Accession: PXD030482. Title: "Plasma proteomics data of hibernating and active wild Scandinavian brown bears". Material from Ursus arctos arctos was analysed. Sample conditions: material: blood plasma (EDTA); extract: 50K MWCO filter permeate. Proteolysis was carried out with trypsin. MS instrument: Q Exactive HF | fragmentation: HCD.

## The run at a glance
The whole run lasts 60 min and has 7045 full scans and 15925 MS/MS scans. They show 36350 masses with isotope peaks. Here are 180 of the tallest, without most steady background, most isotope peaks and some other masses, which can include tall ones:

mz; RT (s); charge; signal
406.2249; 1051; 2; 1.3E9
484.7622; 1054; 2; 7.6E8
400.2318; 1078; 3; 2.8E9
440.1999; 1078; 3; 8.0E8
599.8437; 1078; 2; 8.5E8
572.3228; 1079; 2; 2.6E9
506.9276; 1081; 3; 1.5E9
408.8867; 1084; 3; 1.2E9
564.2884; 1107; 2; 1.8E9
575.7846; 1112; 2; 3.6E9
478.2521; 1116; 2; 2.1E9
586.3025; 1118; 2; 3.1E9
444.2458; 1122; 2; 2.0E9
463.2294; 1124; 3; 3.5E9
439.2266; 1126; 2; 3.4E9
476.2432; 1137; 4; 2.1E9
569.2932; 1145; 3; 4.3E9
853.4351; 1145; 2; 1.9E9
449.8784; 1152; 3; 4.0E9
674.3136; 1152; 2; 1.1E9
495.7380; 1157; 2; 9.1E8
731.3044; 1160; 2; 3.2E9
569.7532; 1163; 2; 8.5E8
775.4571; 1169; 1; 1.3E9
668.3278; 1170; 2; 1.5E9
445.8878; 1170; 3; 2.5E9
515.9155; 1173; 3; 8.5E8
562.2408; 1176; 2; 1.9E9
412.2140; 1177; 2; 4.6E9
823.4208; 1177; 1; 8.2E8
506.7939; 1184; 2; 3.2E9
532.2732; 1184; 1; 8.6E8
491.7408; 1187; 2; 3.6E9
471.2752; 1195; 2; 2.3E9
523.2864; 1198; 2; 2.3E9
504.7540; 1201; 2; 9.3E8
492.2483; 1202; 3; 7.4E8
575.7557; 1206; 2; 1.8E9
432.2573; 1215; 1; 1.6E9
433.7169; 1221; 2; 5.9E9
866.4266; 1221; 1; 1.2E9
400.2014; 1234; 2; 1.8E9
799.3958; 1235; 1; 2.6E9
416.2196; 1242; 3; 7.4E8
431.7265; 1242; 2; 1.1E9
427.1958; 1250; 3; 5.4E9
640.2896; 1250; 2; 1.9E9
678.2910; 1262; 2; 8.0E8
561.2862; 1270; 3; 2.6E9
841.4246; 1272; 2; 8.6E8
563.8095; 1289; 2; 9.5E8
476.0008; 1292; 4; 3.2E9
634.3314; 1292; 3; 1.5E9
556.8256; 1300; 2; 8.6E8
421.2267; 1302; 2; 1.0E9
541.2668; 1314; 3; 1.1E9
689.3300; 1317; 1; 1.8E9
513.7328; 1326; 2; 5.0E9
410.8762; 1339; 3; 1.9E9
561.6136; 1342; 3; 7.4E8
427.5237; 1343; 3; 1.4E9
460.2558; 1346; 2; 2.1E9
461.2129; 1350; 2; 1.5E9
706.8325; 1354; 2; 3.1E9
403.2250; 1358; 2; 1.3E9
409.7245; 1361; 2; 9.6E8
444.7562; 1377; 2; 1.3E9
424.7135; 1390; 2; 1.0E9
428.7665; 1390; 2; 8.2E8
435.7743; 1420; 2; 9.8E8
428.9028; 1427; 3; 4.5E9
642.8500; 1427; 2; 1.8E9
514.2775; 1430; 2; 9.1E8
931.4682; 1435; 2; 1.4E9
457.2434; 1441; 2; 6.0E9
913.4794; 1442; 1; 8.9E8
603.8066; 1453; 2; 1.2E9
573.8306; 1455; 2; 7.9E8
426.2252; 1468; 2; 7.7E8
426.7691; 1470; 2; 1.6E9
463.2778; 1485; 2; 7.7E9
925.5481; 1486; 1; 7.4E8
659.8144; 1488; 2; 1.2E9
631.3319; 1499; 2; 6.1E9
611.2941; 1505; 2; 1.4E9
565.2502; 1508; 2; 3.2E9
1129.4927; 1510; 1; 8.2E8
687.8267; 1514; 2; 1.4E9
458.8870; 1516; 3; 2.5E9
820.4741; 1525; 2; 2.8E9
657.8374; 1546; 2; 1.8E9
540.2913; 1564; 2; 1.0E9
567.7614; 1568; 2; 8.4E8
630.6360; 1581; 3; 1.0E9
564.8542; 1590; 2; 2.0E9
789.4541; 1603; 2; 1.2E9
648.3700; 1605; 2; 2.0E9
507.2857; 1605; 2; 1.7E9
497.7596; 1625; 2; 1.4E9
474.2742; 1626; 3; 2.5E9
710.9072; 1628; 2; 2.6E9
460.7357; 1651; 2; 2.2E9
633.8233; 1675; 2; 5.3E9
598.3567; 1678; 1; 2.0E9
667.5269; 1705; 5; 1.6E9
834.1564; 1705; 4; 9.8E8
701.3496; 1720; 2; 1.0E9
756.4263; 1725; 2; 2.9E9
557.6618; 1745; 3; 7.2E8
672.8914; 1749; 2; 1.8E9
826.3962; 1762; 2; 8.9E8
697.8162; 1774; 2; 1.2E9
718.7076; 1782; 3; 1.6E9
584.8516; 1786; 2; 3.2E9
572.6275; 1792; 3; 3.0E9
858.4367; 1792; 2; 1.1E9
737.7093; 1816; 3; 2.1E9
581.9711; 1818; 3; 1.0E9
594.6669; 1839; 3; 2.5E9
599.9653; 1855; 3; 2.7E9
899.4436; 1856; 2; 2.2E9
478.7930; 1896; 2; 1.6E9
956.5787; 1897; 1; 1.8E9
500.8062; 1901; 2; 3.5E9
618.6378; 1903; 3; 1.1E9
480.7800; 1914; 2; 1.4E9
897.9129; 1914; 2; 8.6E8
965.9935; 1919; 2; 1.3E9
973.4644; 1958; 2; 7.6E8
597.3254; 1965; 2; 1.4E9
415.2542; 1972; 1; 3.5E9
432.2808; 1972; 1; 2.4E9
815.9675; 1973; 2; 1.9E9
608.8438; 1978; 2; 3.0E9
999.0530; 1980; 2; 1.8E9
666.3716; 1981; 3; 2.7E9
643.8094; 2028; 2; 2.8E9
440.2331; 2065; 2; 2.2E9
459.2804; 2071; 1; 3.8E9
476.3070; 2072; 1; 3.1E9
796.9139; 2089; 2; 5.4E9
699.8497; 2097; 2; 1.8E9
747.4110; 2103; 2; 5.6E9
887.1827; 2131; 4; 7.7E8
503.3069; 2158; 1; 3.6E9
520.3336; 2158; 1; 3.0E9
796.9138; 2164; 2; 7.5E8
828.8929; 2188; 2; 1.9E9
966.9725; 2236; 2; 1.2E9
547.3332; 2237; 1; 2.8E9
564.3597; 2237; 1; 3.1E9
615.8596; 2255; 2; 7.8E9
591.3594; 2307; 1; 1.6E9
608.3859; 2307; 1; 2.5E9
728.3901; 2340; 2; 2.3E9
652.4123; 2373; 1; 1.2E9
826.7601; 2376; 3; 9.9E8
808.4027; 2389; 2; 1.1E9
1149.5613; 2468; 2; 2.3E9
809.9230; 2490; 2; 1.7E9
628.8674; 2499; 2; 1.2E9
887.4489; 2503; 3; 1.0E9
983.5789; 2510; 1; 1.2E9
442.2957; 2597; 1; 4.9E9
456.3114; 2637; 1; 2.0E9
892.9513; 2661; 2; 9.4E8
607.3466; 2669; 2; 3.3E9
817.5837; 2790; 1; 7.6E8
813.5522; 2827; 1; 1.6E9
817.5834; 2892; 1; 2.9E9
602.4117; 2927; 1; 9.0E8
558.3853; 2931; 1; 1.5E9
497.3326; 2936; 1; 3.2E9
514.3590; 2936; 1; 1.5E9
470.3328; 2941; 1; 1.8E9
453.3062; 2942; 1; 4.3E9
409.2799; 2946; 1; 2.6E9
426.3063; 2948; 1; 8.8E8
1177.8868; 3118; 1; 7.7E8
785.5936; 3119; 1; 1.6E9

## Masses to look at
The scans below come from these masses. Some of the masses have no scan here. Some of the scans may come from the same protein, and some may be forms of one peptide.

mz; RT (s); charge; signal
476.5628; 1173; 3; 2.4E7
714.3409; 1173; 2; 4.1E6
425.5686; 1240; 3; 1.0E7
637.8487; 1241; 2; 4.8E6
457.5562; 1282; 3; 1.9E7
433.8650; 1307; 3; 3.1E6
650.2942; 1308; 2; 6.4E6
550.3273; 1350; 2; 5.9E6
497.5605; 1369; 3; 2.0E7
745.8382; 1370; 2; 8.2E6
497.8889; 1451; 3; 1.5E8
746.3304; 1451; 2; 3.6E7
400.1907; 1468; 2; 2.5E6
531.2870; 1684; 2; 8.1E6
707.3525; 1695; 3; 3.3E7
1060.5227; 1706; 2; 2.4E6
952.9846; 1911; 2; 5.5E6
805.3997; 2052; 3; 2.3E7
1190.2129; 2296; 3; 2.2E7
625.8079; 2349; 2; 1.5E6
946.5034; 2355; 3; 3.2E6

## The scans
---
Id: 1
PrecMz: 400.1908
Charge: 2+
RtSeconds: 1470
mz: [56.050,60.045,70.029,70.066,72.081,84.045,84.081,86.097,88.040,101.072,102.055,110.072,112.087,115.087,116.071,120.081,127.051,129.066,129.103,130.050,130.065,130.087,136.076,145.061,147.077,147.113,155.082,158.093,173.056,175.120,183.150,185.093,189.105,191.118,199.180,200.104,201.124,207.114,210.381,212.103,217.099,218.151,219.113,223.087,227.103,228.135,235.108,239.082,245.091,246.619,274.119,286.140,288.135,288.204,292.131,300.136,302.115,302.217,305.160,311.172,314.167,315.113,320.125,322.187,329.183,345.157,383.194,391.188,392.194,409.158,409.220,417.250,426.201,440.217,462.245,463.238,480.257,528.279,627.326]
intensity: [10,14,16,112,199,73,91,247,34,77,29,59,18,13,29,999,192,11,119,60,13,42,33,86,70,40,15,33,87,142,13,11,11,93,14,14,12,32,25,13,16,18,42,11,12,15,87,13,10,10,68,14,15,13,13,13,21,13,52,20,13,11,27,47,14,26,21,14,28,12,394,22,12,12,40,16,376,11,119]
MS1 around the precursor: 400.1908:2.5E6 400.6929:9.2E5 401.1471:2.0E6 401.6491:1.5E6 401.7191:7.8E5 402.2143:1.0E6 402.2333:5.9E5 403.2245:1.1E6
Shortlist:
1. GDFASFR: near certain, 98%
Identified fragments: 175.120 y1 +R; 322.187 y2 +F; 409.220 y3 +S; 480.257 y4 +A; 627.326 y5 +F; 314.167 y5 2+; 173.056 b2 +GD; 320.125 b3 +F; 158.093 y1-NH3; 305.160 y2-NH3; 392.194 y3-NH3; 462.245 y4-H2O; 302.115 b3-H2O; 145.061 a2; 292.131 a3; 391.188 prec-H2O 2+; 191.118 internal FA-CO; 207.114 internal SF-CO; 217.099 internal SF-H2O; 219.113 internal FA; 235.108 internal SF; 60.045 immonium S; 88.040 immonium D; 112.087 immonium R-NH3; 120.081 immonium F

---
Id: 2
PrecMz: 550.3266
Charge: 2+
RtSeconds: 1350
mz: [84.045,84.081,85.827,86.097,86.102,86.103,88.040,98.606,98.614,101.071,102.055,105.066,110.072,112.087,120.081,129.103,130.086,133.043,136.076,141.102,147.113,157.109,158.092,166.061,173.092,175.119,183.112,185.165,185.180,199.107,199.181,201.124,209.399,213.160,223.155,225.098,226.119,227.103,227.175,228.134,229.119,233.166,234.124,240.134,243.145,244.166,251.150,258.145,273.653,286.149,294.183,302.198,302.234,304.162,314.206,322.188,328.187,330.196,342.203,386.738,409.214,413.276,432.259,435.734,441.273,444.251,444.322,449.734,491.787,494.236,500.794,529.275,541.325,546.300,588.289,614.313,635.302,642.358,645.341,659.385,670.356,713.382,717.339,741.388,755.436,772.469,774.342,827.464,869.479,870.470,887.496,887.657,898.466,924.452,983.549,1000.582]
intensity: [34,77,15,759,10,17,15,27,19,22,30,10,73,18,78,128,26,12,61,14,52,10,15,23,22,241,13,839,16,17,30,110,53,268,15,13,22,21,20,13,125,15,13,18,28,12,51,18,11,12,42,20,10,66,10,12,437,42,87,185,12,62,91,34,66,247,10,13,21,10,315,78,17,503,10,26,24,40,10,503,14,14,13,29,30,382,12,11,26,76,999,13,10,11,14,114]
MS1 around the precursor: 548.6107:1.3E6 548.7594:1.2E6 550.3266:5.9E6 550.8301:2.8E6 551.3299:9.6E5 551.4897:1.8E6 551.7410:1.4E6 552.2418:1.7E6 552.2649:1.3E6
Shortlist:
1. VLDLINKER: near certain, 99%
Identified fragments: 175.119 y1 +R; 304.162 y2 +E; 432.259 y3 +K; 546.300 y4 +N; 273.653 y4 2+; 659.385 y5 +I; 330.196 y5 2+; 772.469 y6 +L; 386.738 y6 2+; 887.496 y7 +D; 444.251 y7 2+; 1000.582 y8 +L; 500.794 y8 2+; 213.160 b2 +VL; 328.187 b3 +D; 441.273 b4 +L; 157.109 y1-H2O; 158.092 y1-NH3; 286.149 y2-H2O; 529.275 y4-NH3; 642.358 y5-NH3; 755.436 y6-NH3; 869.479 y7-H2O; 870.470 y7-NH3; 435.734 y7-NH3 2+; 983.549 y8-NH3; 491.787 y8-H2O 2+; 185.165 a2; 413.276 a4; 541.325 prec-H2O 2+; 199.181 internal LI-CO; 201.124 internal LD-CO; 227.175 internal LI; 228.134 internal IN; 229.119 internal LD; 240.134 internal KE-H2O; 243.145 internal NK; 258.145 internal KE; 342.203 internal LDL; 84.045 immonium E-H2O; 84.081 immonium K-NH3; 86.097 immonium L/I; 88.040 immonium D; 102.055 immonium E; 112.087 immonium R-NH3

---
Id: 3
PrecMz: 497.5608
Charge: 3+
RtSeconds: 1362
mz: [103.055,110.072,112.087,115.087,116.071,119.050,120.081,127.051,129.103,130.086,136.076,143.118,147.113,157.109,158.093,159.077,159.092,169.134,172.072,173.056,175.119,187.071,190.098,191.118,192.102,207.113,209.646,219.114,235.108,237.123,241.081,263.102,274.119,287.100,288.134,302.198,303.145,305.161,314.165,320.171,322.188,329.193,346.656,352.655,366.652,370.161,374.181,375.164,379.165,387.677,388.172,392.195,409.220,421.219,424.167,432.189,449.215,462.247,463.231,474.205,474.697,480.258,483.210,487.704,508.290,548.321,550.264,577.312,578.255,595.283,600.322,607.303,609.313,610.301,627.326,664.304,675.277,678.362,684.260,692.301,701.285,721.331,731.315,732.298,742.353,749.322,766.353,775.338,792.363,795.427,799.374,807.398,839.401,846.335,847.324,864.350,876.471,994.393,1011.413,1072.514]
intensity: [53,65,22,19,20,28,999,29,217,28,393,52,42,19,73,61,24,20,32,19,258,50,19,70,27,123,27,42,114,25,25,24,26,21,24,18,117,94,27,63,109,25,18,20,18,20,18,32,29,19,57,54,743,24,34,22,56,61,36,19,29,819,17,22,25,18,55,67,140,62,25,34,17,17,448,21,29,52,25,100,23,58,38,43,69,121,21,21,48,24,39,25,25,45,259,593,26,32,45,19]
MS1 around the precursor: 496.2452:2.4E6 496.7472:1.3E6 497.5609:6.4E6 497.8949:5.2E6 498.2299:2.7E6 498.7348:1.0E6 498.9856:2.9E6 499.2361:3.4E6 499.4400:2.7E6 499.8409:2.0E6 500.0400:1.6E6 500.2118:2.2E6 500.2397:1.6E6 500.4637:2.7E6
Relative to scan 1, this peptide measures about 691.29 Da heavier. Shared peaks include that scan's y1, y2, y3, y4, y5 and y5 2+. Shifted by that mass: scan 1's b2 to 864.350 (b7 here), b3 to 1011.413 (b8 here).
Shortlist:
1. YREENGDFASFR: near certain, 99%
Identified fragments: 175.119 y1 +R; 322.188 y2 +F; 409.220 y3 +S; 480.258 y4 +A; 627.326 y5 +F; 314.165 y5 2+; 742.353 y6 +D; 799.374 y7 +G; 664.304 y11 2+; 320.171 b2 +YR; 449.215 b3 +E; 578.255 b4 +E; 692.301 b5 +N; 346.656 b5 2+; 749.322 b6 +G; 375.164 b6 2+; 864.350 b7 +D; 1011.413 b8 +F; 157.109 y1-H2O; 158.093 y1-NH3; 305.161 y2-NH3; 392.195 y3-NH3; 462.247 y4-H2O; 463.231 y4-NH3; 609.313 y5-H2O; 610.301 y5-NH3; 303.145 b2-NH3; 432.189 b3-NH3; 675.277 b5-NH3; 731.315 b6-H2O; 732.298 b6-NH3; 366.652 b6-NH3 2+; 846.335 b7-H2O; 847.324 b7-NH3; 424.167 b7-NH3 2+; 994.393 b8-NH3; 421.219 a3; 550.264 a4; 721.331 a6; 159.077 internal AS; 172.072 internal NG; 173.056 internal GD; 191.118 internal FA-CO; 207.113 internal SF-CO; 219.114 internal FA; 235.108 internal SF; 263.102 internal DF; 287.100 internal NGD; 112.087 immonium R-NH3; 120.081 immonium F; 136.076 immonium Y

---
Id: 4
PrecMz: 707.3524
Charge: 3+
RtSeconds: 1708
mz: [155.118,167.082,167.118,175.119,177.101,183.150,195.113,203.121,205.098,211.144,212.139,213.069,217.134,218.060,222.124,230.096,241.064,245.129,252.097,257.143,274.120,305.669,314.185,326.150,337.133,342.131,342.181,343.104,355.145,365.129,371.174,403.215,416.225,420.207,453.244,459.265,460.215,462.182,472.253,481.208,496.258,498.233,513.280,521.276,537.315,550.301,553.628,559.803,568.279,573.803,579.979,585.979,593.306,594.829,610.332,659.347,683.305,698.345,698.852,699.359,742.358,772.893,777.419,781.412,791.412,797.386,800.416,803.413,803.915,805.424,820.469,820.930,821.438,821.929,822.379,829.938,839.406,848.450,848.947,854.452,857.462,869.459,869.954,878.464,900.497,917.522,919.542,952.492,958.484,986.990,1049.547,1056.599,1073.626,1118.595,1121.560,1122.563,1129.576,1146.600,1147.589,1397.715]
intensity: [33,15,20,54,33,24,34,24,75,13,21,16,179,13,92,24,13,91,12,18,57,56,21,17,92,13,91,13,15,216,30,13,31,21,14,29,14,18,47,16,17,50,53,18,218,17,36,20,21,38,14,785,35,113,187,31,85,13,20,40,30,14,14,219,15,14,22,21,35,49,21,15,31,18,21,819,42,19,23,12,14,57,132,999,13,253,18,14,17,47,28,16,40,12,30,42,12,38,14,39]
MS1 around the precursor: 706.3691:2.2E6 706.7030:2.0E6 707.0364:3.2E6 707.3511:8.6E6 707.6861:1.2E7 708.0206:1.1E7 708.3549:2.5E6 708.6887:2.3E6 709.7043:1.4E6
Shortlist:
1. FGC[+57.0215]PPFPEDRPPLPPPGSR: near certain, 99%
Identified fragments: 175.119 y1 +R; 416.225 y4 +PGS; 513.280 y5 +P; 257.143 y5 2+; 610.332 y6 +P; 305.669 y6 2+; 820.469 y8 +PL; 917.522 y9 +P; 459.265 y9 2+; 1073.626 y10 +R; 537.315 y10 2+; 594.829 y11 2+ +D; 659.347 y12 2+ +E; 781.412 y14 2+ +FP; 829.938 y15 2+ +P; 878.464 y16 2+ +P; 585.979 y16 3+; 958.484 y17 2+ +C[+57.0215]; 986.990 y18 2+ +G; 205.098 b2 +FG; 365.129 b3 +C[+57.0215]; 462.182 b4 +P; 593.306 y6-NH3; 900.497 y9-NH3; 1056.599 y10-NH3; 1397.715 y13-NH3; 699.359 y13-NH3 2+; 772.893 y14-NH3 2+; 820.930 y15-H2O 2+; 869.459 y16-H2O 2+; 869.954 y16-NH3 2+; 177.101 a2; 337.133 a3; 167.118 internal PP-CO; 183.150 internal PL-CO; 195.113 internal PP; 211.144 internal PL; 217.134 internal PF-CO; 218.060 internal GC[+57.0215]; 245.129 internal PF; 342.131 internal PED; 342.181 internal PPF; 355.145 internal C[+57.0215]PP; 498.233 internal PEDR; 568.279 internal PPFPE; 683.305 internal PPFPED; 742.358 internal PFPEDR

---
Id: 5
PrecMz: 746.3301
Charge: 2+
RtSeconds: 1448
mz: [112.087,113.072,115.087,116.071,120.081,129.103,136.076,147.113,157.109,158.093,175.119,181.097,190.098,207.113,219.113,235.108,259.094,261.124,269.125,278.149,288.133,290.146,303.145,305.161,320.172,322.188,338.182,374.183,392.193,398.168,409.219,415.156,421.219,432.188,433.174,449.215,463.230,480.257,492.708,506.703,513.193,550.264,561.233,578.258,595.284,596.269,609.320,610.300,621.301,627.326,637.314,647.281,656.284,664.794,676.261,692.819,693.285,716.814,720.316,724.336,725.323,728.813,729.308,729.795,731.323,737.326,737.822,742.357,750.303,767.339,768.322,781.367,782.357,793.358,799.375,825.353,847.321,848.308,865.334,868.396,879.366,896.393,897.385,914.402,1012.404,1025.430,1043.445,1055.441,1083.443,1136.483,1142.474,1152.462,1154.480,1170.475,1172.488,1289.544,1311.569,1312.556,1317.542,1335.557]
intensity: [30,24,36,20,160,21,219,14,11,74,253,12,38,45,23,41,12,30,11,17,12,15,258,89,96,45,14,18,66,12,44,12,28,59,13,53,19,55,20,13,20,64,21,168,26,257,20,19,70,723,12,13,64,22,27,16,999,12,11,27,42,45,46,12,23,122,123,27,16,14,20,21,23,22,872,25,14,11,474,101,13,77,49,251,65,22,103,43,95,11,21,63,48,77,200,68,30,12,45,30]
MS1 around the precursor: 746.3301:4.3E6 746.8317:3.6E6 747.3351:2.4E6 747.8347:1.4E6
Relative to scan 3, the neutral mass is about 0.99 Da heavier. The peaks in common include that scan's b4, y1, y2, y3, y4, y5, y6 and y7. Shifted by that mass, divided by the ion's charge: that scan's b5 to 693.285, b6 to 750.303, b7 to 865.334, b8 to 1012.404, y11 2+ to 664.794.
Shortlist:
1. YREEN[+0.9840]GDFASFR: near certain, 99%
Identified fragments: 175.119 y1 +R; 322.188 y2 +F; 409.219 y3 +S; 480.257 y4 +A; 627.326 y5 +F; 742.357 y6 +D; 799.375 y7 +G; 914.402 y8 +N[+0.9840]; 1043.445 y9 +E; 1172.488 y10 +E; 664.794 y11 2+ +R; 320.172 b2 +YR; 449.215 b3 +E; 578.258 b4 +E; 693.285 b5 +N[+0.9840]; 750.303 b6 +G; 865.334 b7 +D; 433.174 b7 2+; 1012.404 b8 +F; 506.703 b8 2+; 1083.443 b9 +A; 1170.475 b10 +S; 1317.542 b11 +F; 157.109 y1-H2O; 158.093 y1-NH3; 305.161 y2-NH3; 392.193 y3-NH3; 463.230 y4-NH3; 609.320 y5-H2O; 610.300 y5-NH3; 724.336 y6-H2O; 725.323 y6-NH3; 781.367 y7-H2O; 896.393 y8-H2O; 1025.430 y9-H2O; 1154.480 y10-H2O; 1311.569 y11-NH3; 656.284 y11-NH3 2+; 303.145 b2-NH3; 432.188 b3-NH3; 561.233 b4-NH3; 676.261 b5-NH3; 847.321 b7-H2O; 848.308 b7-NH3; 1152.462 b10-H2O; 421.219 a3; 550.264 a4; 1055.441 a9; 1142.474 a10; 1289.544 a11; 737.326 prec-H2O 2+; 737.822 prec-NH3 2+; 207.113 internal SF-CO; 219.113 internal FA; 235.108 internal SF; 259.094 internal EE; 112.087 immonium R-NH3; 120.081 immonium F; 136.076 immonium Y

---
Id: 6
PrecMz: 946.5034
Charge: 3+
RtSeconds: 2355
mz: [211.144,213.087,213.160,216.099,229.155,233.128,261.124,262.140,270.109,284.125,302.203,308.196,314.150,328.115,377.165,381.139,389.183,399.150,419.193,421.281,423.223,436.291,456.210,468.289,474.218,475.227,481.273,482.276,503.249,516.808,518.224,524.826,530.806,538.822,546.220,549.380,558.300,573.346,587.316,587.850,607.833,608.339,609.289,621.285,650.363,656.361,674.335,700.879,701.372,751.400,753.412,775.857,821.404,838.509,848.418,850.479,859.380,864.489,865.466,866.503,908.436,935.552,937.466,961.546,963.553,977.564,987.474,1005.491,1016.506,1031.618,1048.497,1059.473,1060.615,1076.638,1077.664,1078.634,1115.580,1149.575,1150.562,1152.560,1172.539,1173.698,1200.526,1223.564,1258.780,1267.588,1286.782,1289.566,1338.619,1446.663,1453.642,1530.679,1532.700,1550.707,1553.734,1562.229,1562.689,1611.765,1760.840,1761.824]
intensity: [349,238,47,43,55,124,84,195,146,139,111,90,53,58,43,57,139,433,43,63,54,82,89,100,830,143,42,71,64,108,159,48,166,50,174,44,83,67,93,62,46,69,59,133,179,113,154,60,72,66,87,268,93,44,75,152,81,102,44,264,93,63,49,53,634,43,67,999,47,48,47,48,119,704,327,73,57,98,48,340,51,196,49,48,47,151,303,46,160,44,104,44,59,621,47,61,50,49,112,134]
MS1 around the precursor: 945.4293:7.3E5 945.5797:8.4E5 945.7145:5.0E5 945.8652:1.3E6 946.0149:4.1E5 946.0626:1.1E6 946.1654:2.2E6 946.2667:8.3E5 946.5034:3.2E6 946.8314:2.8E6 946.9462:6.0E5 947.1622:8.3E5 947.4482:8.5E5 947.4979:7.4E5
Shortlist:
1. LPPLKEGEVLPLPDADFPSFSLPDDK via the M+1 peak: very likely, 90%
Identified fragments: 262.140 y2 +DK; 377.165 y3 +D; 474.218 y4 +P; 674.335 y6 +SL; 821.404 y7 +F; 908.436 y8 +S; 1005.491 y9 +P; 503.249 y9 2+; 1152.560 y10 +F; 1267.588 y11 +D; 1338.619 y12 +A; 1453.642 y13 +D; 1550.707 y14 +P; 775.857 y14 2+; 1760.840 y16 +PL; 937.466 y17 2+ +L; 211.144 b2 +LP; 308.196 b3 +P; 421.281 b4 +L; 549.380 b5 +K; 864.489 b8 +EGE; 963.553 b9 +V; 482.276 b9 2+; 1076.638 b10 +L; 538.822 b10 2+; 1173.698 b11 +P; 1286.782 b12 +L; 456.210 y4-H2O; 987.474 y9-H2O; 1532.700 y14-H2O; 935.552 a9; 1258.780 a12; 213.087 internal PD; 213.160 internal VL; 284.125 internal PDA; 328.115 internal PDD; 399.150 internal PDAD; 419.193 internal PSFS; 423.223 internal PLPD; 436.291 internal PPLK; 546.220 internal PDADF; 609.289 internal PLPDAD

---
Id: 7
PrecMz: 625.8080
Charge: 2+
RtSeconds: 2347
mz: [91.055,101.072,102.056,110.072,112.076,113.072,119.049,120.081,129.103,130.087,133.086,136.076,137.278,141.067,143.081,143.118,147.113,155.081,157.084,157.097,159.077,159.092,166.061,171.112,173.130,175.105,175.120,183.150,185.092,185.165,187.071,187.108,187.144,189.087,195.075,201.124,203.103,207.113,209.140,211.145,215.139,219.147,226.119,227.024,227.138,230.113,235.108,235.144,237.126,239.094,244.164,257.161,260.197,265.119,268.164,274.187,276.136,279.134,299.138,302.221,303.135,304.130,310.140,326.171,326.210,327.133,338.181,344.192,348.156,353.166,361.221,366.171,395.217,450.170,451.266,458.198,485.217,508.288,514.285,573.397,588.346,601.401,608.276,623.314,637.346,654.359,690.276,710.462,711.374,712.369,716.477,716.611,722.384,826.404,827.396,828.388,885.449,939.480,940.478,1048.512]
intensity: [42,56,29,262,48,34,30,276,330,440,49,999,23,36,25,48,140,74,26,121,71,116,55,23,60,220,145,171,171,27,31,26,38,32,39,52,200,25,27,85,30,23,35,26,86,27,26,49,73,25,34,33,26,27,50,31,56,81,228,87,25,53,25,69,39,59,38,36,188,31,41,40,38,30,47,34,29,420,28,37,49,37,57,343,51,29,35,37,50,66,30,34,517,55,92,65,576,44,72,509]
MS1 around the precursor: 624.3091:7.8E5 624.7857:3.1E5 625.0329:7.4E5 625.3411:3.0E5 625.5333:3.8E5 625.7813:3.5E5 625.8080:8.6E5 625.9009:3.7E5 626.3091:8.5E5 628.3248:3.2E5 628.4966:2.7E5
Shortlist:
1. TTYYVDFSVR: near certain, 99%
Identified fragments: 175.120 y1 +R; 274.187 y2 +V; 361.221 y3 +S; 508.288 y4 +F; 623.314 y5 +D; 722.384 y6 +V; 885.449 y7 +Y; 1048.512 y8 +Y; 203.103 b2 +TT; 366.171 b3 +Y; 257.161 y2-NH3; 344.192 y3-NH3; 185.092 b2-H2O; 348.156 b3-H2O; 175.105 a2; 187.108 internal SV; 207.113 internal FS-CO; 235.108 internal FS; 237.126 internal TY-CO; 265.119 internal TY; 299.138 internal YY-CO; 327.133 internal YY; 120.081 immonium F; 136.076 immonium Y

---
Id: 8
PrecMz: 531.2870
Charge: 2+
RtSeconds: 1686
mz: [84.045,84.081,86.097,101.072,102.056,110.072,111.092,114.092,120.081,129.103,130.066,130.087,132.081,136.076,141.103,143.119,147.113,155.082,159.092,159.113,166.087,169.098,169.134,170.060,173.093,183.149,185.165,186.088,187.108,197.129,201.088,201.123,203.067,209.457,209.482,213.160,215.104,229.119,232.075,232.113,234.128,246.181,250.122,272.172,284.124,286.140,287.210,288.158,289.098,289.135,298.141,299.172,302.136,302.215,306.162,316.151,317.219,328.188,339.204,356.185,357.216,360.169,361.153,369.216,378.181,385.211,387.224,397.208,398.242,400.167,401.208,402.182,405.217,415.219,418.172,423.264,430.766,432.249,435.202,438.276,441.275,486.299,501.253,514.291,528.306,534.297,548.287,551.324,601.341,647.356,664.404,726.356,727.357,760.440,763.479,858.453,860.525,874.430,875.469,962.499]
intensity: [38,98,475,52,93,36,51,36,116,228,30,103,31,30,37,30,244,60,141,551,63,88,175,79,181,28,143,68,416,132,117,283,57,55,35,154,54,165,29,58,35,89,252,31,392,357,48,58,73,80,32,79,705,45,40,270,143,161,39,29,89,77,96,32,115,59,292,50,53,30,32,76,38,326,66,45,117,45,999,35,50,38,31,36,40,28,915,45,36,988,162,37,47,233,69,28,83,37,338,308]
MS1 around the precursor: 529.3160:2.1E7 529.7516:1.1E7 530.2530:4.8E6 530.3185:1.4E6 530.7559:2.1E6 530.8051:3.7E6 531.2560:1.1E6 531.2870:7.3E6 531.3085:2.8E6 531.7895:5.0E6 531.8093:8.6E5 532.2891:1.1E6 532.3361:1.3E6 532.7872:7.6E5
Shortlist:
1. VSDIVIGQCK: near certain, 99%
Identified fragments: 147.113 y1 +K; 250.122 y2 +C; 378.181 y3 +Q; 435.202 y4 +G; 548.287 y5 +I; 647.356 y6 +V; 760.440 y7 +I; 875.469 y8 +D; 962.499 y9 +S; 187.108 b2 +VS; 302.136 b3 +D; 415.219 b4 +I; 514.291 b5 +V; 129.103 y1-H2O; 130.087 y1-NH3; 232.113 y2-H2O; 360.169 y3-H2O; 361.153 y3-NH3; 418.172 y4-NH3; 169.098 b2-H2O; 284.124 b3-H2O; 397.208 b4-H2O; 159.113 a2; 387.224 a4; 185.165 internal IV-CO; 186.088 internal GQ; 201.123 internal DI-CO; 203.067 internal SD; 213.160 internal IV; 229.119 internal DI; 232.075 internal QC; 289.098 internal GQC; 298.141 internal SDI-H2O; 299.172 internal IGQ; 316.151 internal SDI; 328.188 internal DIV; 398.242 internal VIGQ; 402.182 internal IGQC; 441.275 internal DIVI; 84.045 immonium Q-NH3; 84.081 immonium K-NH3; 86.097 immonium L/I; 101.072 immonium Q

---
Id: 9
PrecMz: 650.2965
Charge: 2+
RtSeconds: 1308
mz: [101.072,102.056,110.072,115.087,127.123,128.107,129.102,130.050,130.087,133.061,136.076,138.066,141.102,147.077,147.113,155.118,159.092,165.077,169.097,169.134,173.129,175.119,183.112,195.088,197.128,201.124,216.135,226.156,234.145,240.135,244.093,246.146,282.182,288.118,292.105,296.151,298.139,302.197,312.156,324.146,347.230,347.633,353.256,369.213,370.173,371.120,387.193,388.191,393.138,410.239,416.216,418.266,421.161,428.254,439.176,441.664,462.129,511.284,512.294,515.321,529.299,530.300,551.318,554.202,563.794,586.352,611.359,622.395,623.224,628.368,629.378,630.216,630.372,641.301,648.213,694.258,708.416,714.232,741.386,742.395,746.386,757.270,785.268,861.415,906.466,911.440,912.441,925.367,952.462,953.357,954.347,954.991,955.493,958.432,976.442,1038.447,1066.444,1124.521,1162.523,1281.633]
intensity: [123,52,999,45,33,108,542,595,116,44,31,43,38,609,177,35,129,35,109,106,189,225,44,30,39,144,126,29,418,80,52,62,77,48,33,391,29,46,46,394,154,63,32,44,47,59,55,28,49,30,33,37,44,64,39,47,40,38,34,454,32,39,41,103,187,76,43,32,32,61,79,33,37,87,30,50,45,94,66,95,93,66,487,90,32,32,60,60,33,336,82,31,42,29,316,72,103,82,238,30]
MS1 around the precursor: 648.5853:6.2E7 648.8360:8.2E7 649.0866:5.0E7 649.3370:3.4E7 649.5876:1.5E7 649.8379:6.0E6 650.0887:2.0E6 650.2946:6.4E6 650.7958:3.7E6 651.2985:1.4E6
Shortlist:
1. HWDDC[+57.0215]APALSK: near certain, 99%
Identified fragments: 147.113 y1 +K; 234.145 y2 +S; 347.230 y3 +L; 418.266 y4 +A; 515.321 y5 +P; 586.352 y6 +A; 746.386 y7 +C[+57.0215]; 861.415 y8 +D; 976.442 y9 +D; 1162.523 y10 +W; 324.146 b2 +HW; 439.176 b3 +D; 554.202 b4 +D; 714.232 b5 +C[+57.0215]; 785.268 b6 +A; 393.138 b6 2+; 441.664 b7 2+ +P; 953.357 b8 +A; 1066.444 b9 +L; 129.102 y1-H2O; 130.087 y1-NH3; 216.135 y2-H2O; 958.432 y9-H2O; 421.161 b3-H2O; 296.151 a2; 757.270 a6; 925.367 a8; 1038.447 a9; 141.102 internal AP-CO; 169.097 internal AP; 173.129 internal LS-CO; 183.112 internal LS-H2O; 201.124 internal LS; 240.135 internal APA; 282.182 internal PAL; 369.213 internal PALS; 462.129 internal DDC[+57.0215]A; 110.072 immonium H; 159.092 immonium W

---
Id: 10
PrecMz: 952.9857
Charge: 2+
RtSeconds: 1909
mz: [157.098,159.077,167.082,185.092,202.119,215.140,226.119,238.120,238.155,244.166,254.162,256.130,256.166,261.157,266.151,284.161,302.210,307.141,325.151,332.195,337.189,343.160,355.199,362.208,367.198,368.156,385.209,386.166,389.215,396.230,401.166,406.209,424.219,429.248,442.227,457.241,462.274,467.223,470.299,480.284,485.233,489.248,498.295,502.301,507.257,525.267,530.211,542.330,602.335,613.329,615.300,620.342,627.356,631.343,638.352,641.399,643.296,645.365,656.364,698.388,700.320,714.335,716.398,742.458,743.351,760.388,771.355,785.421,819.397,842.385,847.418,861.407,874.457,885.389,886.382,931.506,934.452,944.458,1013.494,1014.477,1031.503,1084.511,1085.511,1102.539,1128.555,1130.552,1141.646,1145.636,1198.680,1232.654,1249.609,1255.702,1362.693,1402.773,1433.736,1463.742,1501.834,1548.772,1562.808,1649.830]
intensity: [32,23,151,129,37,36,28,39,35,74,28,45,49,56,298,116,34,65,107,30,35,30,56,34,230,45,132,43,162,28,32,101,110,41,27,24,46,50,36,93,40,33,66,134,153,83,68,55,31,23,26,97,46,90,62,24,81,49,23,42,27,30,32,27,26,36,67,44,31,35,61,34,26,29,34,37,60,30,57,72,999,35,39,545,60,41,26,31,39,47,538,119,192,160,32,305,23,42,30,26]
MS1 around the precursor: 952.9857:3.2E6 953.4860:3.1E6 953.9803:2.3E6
Shortlist:
1. SAPSVTLFAPSSEELGANK: likely, 75%
Identified fragments: 261.157 y2 +NK; 332.195 y3 +A; 389.215 y4 +G; 502.301 y5 +L; 631.343 y6 +E; 760.388 y7 +E; 847.418 y8 +S; 934.452 y9 +S; 1031.503 y10 +P; 1102.539 y11 +A; 1249.609 y12 +F; 1362.693 y13 +L; 1463.742 y14 +T; 1562.808 y15 +V; 1649.830 y16 +S; 159.077 b2 +SA; 256.130 b3 +P; 343.160 b4 +S; 442.227 b5 +V; 656.364 b7 +TL; 613.329 y6-H2O; 1013.494 y10-H2O; 1014.477 y10-NH3; 1085.511 y11-NH3; 238.120 b3-H2O; 325.151 b4-H2O; 424.219 b5-H2O; 525.267 b6-H2O; 638.352 b7-H2O; 785.421 b8-H2O; 157.098 internal PS-CO; 167.082 internal PS-H2O; 185.092 internal PS; 215.140 internal TL; 266.151 internal PSV-H2O; 284.161 internal PSV; 355.199 internal APSV; 362.208 internal TLF; 385.209 internal PSVT; 401.166 internal PSSE; 429.248 internal LFAP; 498.295 internal PSVTL; 530.211 internal PSSEE; 643.296 internal PSSEEL; 645.365 internal PSVTLF

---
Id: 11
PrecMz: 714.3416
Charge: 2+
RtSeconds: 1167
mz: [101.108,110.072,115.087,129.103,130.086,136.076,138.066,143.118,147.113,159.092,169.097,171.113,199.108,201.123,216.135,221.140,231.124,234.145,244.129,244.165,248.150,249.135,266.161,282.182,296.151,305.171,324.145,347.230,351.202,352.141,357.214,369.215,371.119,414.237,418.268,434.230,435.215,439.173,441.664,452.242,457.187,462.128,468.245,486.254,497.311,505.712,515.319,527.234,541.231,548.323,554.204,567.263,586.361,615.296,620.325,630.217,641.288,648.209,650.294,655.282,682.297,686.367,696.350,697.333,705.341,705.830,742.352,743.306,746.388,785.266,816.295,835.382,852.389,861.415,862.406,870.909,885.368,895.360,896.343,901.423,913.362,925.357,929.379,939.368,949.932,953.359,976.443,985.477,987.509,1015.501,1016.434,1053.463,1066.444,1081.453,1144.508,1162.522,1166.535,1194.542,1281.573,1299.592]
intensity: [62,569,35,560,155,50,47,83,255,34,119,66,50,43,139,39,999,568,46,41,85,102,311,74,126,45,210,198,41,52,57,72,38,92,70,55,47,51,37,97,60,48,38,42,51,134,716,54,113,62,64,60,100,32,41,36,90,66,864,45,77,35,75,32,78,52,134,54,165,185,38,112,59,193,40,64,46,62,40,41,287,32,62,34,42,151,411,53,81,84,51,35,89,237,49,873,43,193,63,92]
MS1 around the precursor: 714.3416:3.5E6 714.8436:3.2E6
Relative to scan 9, this peptide measures about 128.09 Da heavier. The peaks in common include scan 9's y3, y4, y5, y6, y7, y8, y9 and y10. Moved by the same mass, divided by the ion's charge: scan 9's b2 to 452.242 (b3 here), b3 to 567.263 (b4 here), b4 to 682.297 (b5 here), b6 to 913.362 (b7 here), b6 2+ to 457.187 (b7 2+ here).
Shortlist:
1. KHWDDC[+57.0215]APALSK: near certain, 99%
Identified fragments: 147.113 y1 +K; 234.145 y2 +S; 347.230 y3 +L; 418.268 y4 +A; 515.319 y5 +P; 586.361 y6 +A; 746.388 y7 +C[+57.0215]; 861.415 y8 +D; 976.443 y9 +D; 1162.522 y10 +W; 1299.592 y11 +H; 650.294 y11 2+; 266.161 b2 +KH; 452.242 b3 +W; 567.263 b4 +D; 682.297 b5 +D; 913.362 b7 +C[+57.0215]A; 457.187 b7 2+; 505.712 b8 2+ +P; 1081.453 b9 +A; 541.231 b9 2+; 1194.542 b10 +L; 1281.573 b11 +S; 641.288 b11 2+; 129.103 y1-H2O; 130.086 y1-NH3; 216.135 y2-H2O; 497.311 y5-H2O; 1144.508 y10-H2O; 248.150 b2-H2O; 249.135 b2-NH3; 434.230 b3-H2O; 435.215 b3-NH3; 895.360 b7-H2O; 896.343 b7-NH3; 101.108 a1; 885.368 a7; 1053.463 a9; 705.341 prec-H2O 2+; 705.830 prec-NH3 2+; 169.097 internal AP; 201.123 internal LS; 282.182 internal PAL; 296.151 internal HW-CO; 324.145 internal HW; 369.215 internal PALS; 439.173 internal HWD; 462.128 internal DDC[+57.0215]A; 554.204 internal HWDD; 110.072 immonium H; 159.092 immonium W

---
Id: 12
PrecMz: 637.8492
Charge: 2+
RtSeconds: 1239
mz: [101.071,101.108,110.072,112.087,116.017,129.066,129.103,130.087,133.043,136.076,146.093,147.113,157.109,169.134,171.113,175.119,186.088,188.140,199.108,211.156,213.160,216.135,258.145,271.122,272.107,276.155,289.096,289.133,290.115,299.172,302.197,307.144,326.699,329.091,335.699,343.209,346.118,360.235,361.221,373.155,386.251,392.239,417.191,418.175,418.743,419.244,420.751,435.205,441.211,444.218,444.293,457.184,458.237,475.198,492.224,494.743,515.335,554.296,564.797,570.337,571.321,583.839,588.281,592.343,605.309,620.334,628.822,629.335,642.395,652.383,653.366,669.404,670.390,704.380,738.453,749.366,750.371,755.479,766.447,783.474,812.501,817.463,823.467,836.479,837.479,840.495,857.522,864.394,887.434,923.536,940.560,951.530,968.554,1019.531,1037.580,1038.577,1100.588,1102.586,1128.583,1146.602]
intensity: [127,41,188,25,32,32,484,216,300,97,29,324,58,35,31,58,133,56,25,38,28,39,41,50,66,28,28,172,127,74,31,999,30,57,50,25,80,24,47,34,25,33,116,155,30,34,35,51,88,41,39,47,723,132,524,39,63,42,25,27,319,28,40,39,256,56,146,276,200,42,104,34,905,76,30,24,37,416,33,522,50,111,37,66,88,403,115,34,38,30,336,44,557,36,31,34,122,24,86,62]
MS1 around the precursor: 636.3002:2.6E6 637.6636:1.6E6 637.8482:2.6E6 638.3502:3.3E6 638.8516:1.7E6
Shortlist:
1. RVSDIVIGQC[+57.0215]K: near certain, 99%
Identified fragments: 147.113 y1 +K; 307.144 y2 +C[+57.0215]; 435.205 y3 +Q; 492.224 y4 +G; 605.309 y5 +I; 704.380 y6 +V; 817.463 y7 +I; 343.209 b3 +RVS; 458.237 b4 +D; 571.321 b5 +I; 670.390 b6 +V; 335.699 b6 2+; 783.474 b7 +I; 392.239 b7 2+; 840.495 b8 +G; 420.751 b8 2+; 968.554 b9 +Q; 1128.583 b10 +C[+57.0215]; 564.797 b10 2+; 129.103 y1-H2O; 130.087 y1-NH3; 289.133 y2-H2O; 290.115 y2-NH3; 417.191 y3-H2O; 418.175 y3-NH3; 475.198 y4-NH3; 588.281 y5-NH3; 1100.588 y10-H2O; 441.211 b4-NH3; 554.296 b5-NH3; 652.383 b6-H2O; 653.366 b6-NH3; 766.447 b7-NH3; 823.467 b8-NH3; 951.530 b9-NH3; 642.395 a6; 755.479 a7; 812.501 a8; 940.560 a9; 629.335 prec-NH3 2+; 171.113 internal IG; 186.088 internal GQ; 213.160 internal IV; 289.096 internal QC[+57.0215]; 299.172 internal IGQ; 346.118 internal GQC[+57.0215]; 101.071 immonium Q; 101.108 immonium K; 112.087 immonium R-NH3; 133.043 immonium C(cam)

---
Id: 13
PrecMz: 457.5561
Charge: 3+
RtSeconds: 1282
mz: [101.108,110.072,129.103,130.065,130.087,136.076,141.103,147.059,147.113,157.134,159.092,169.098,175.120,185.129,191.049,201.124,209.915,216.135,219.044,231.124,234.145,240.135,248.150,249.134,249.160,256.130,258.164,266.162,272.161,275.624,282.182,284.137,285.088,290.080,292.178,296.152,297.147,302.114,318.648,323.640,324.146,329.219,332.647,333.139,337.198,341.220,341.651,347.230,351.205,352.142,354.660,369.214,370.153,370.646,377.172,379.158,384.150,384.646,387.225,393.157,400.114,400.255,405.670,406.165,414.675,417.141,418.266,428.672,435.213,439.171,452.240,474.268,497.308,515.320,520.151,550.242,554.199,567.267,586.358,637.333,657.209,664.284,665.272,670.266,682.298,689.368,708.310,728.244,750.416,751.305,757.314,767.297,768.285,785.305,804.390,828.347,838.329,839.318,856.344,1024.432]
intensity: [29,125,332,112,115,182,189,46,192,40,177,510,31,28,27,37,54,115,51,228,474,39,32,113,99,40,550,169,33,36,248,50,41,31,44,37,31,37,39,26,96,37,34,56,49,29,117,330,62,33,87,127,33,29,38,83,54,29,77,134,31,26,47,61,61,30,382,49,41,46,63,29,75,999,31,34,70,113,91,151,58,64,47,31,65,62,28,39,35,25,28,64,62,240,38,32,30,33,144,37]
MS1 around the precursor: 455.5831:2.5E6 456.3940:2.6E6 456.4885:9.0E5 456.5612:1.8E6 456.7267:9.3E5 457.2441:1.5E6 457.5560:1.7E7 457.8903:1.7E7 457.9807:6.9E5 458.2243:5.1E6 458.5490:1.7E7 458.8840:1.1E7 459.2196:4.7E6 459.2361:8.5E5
Compared with scan 11, this peptide measures about 57.02 Da lighter. Shared peaks include that scan's b4, b5, y1, y2, y3, y4, y5 and y6. Moved by the same mass, divided by the ion's charge: scan 11's b7 to 856.344, b7 2+ to 428.672, b9 to 1024.432, y7 to 689.368, y8 to 804.390.
Shortlist:
1. KHWDDCAPALSK: near certain, 99%
Identified fragments: 147.113 y1 +K; 234.145 y2 +S; 347.230 y3 +L; 418.266 y4 +A; 515.320 y5 +P; 258.164 y5 2+; 586.358 y6 +A; 689.368 y7 +C; 804.390 y8 +D; 266.162 b2 +KH; 452.240 b3 +W; 567.267 b4 +D; 284.137 b4 2+; 682.298 b5 +D; 341.651 b5 2+; 785.305 b6 +C; 393.157 b6 2+; 856.344 b7 +A; 428.672 b7 2+; 1024.432 b9 +PA; 129.103 y1-H2O; 130.087 y1-NH3; 216.135 y2-H2O; 329.219 y3-H2O; 400.255 y4-H2O; 201.124 y4-NH3 2+; 497.308 y5-H2O; 249.160 y5-H2O 2+; 248.150 b2-H2O; 249.134 b2-NH3; 435.213 b3-NH3; 550.242 b4-NH3; 275.624 b4-NH3 2+; 664.284 b5-H2O; 665.272 b5-NH3; 332.647 b5-H2O 2+; 333.139 b5-NH3 2+; 767.297 b6-H2O; 768.285 b6-NH3; 384.150 b6-H2O 2+; 384.646 b6-NH3 2+; 838.329 b7-H2O; 839.318 b7-NH3; 101.108 a1; 757.314 a6; 828.347 a7; 141.103 internal AP-CO; 157.134 internal AL-CO; 169.098 internal AP; 185.129 internal AL; 191.049 internal DC-CO; 219.044 internal DC; 240.135 internal APA; 272.161 internal ALS; 282.182 internal PAL; 290.080 internal DCA; 296.152 internal HW-CO; 302.114 internal WD; 324.146 internal HW; 369.214 internal PALS; 417.141 internal WDD; 439.171 internal HWD; 520.151 internal WDDC; 554.199 internal HWDD; 110.072 immonium H; 159.092 immonium W

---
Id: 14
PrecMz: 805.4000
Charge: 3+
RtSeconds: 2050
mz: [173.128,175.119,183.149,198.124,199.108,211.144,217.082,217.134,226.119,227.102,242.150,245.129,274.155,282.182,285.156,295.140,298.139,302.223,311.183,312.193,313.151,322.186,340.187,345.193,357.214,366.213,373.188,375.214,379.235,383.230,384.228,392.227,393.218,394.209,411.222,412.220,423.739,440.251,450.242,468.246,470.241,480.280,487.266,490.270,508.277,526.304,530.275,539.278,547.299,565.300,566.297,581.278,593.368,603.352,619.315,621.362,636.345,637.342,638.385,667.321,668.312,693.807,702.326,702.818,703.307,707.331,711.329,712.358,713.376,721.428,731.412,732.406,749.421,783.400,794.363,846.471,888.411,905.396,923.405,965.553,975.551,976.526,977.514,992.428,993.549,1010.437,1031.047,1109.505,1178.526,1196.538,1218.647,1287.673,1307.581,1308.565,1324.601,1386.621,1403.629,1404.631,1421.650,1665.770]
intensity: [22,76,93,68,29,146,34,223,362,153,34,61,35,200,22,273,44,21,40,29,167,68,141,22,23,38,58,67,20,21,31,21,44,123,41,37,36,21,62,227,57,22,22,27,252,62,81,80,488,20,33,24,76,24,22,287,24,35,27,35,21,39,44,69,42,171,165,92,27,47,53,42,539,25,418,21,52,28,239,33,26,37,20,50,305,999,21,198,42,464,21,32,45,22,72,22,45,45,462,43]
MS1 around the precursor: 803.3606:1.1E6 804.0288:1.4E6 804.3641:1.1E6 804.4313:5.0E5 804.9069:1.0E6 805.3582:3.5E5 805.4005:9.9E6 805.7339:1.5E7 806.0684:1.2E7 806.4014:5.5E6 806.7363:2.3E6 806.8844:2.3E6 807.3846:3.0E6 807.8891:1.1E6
Shortlist:
1. PLAPEIQPFPQSVSESC[+57.0215]PGAFR: near certain, 99%
Identified fragments: 175.119 y1 +R; 322.186 y2 +F; 450.242 y4 +GA; 547.299 y5 +P; 274.155 y5 2+; 707.331 y6 +C[+57.0215]; 794.363 y7 +S; 923.405 y8 +E; 1010.437 y9 +S; 1109.505 y10 +V; 1196.538 y11 +S; 1324.601 y12 +Q; 1421.650 y13 +P; 711.329 y13 2+; 1665.770 y15 +PF; 211.144 b2 +PL; 282.182 b3 +A; 379.235 b4 +P; 508.277 b5 +E; 621.362 b6 +I; 749.421 b7 +Q; 846.471 b8 +P; 993.549 b9 +F; 1218.647 b11 +PQ; 375.214 y3-H2O; 530.275 y5-NH3; 905.396 y8-H2O; 992.428 y9-H2O; 1178.526 y11-H2O; 1307.581 y12-NH3; 1403.629 y13-H2O; 1404.631 y13-NH3; 702.326 y13-H2O 2+; 702.818 y13-NH3 2+; 888.411 y16-H2O 2+; 490.270 b5-H2O; 603.352 b6-H2O; 731.412 b7-H2O; 1287.673 b12-H2O; 183.149 a2; 480.280 a5; 593.368 a6; 721.428 a7; 965.553 a9; 198.124 internal QP-CO; 199.108 internal PE-CO; 217.082 internal SE; 217.134 internal PF-CO; 226.119 internal QP; 227.102 internal PE; 242.150 internal IQ; 245.129 internal PF; 295.140 internal PQS-H2O; 298.139 internal APE; 313.151 internal PQS; 340.187 internal PEI; 373.188 internal QPF; 411.222 internal LAPE; 412.220 internal PQSV; 468.246 internal PEIQ; 470.241 internal QPFP; 565.300 internal PEIQP

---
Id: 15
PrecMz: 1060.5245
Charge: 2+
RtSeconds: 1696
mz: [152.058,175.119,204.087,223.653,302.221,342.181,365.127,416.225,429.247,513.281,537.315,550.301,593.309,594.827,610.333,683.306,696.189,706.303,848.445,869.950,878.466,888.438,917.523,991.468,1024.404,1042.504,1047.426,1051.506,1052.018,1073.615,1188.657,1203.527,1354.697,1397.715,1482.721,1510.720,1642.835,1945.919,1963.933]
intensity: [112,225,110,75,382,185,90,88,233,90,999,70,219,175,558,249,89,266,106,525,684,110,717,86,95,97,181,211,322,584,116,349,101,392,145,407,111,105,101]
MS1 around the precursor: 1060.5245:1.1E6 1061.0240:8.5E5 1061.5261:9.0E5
The same neutral mass as scan 4, in a different charge state and at about the same time. Shared peaks include that scan's y4, y5, y6, y9, y10, y10 2+, y11 2+ and y16 2+.
Shortlist:
1. FGC[+57.0215]PPFPEDRPPLPPPGSR: near certain, 99%
Identified fragments: 175.119 y1 +R; 416.225 y4 +PGS; 513.281 y5 +P; 610.333 y6 +P; 917.523 y9 +PPL; 1073.615 y10 +R; 537.315 y10 2+; 1188.657 y11 +D; 594.827 y11 2+; 878.466 y16 2+; 365.127 b3 +FGC[+57.0215]; 706.303 b6 +PPF; 1047.426 b9 +PED; 1203.527 b10 +R; 1510.720 b13 +PPL; 1945.919 b18; 593.309 y6-NH3; 1397.715 y13-NH3; 869.950 y16-NH3 2+; 1482.721 a13; 1051.506 prec-H2O 2+; 1052.018 prec-NH3 2+; 342.181 internal PPF; 683.306 internal PPFPED

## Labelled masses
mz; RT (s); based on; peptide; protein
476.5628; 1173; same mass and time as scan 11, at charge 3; KHWDDC[+57.0215]APALSK; HRG
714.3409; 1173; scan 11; KHWDDC[+57.0215]APALSK; HRG
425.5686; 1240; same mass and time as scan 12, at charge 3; RVSDIVIGQC[+57.0215]K; HRG
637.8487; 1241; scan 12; RVSDIVIGQC[+57.0215]K; HRG
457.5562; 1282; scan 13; KHWDDCAPALSK; HRG
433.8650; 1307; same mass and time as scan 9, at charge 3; HWDDC[+57.0215]APALSK; HRG
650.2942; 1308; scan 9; HWDDC[+57.0215]APALSK; HRG
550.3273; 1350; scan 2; VLDLINKER; HRG
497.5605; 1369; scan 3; YREENGDFASFR; HRG
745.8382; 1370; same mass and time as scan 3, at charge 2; YREENGDFASFR; HRG
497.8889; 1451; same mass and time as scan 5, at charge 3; YREEN[+0.9840]GDFASFR; HRG
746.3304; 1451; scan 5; YREEN[+0.9840]GDFASFR; HRG
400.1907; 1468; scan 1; GDFASFR; HRG
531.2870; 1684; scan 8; VSDIVIGQCK; HRG
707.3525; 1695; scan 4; FGC[+57.0215]PPFPEDRPPLPPPGSR; HRG
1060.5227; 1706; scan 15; FGC[+57.0215]PPFPEDRPPLPPPGSR; HRG
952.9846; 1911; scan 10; SAPSVTLFAPSSEELGANK (uncertain); -
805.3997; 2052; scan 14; PLAPEIQPFPQSVSESC[+57.0215]PGAFR; HRG
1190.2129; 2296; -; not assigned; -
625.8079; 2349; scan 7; TTYYVDFSVR; HRG
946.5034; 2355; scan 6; LPPLKEGEVLPLPDADFPSFSLPDDK via the M+1 peak; HRG

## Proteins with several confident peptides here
- Scans 1, 2, 3, 4, 5, 6, 7, 8, 9, 11, 12, 13, 14 and 15: 11 peptides of Histidine-rich glycoprotein (HRG, A0A384D9G8, Ursus maritimus). These scans cover residues 37-45, 87-109, 168-179, 195-204, 292-310, 488-513 and 515-536 of its 552 residues.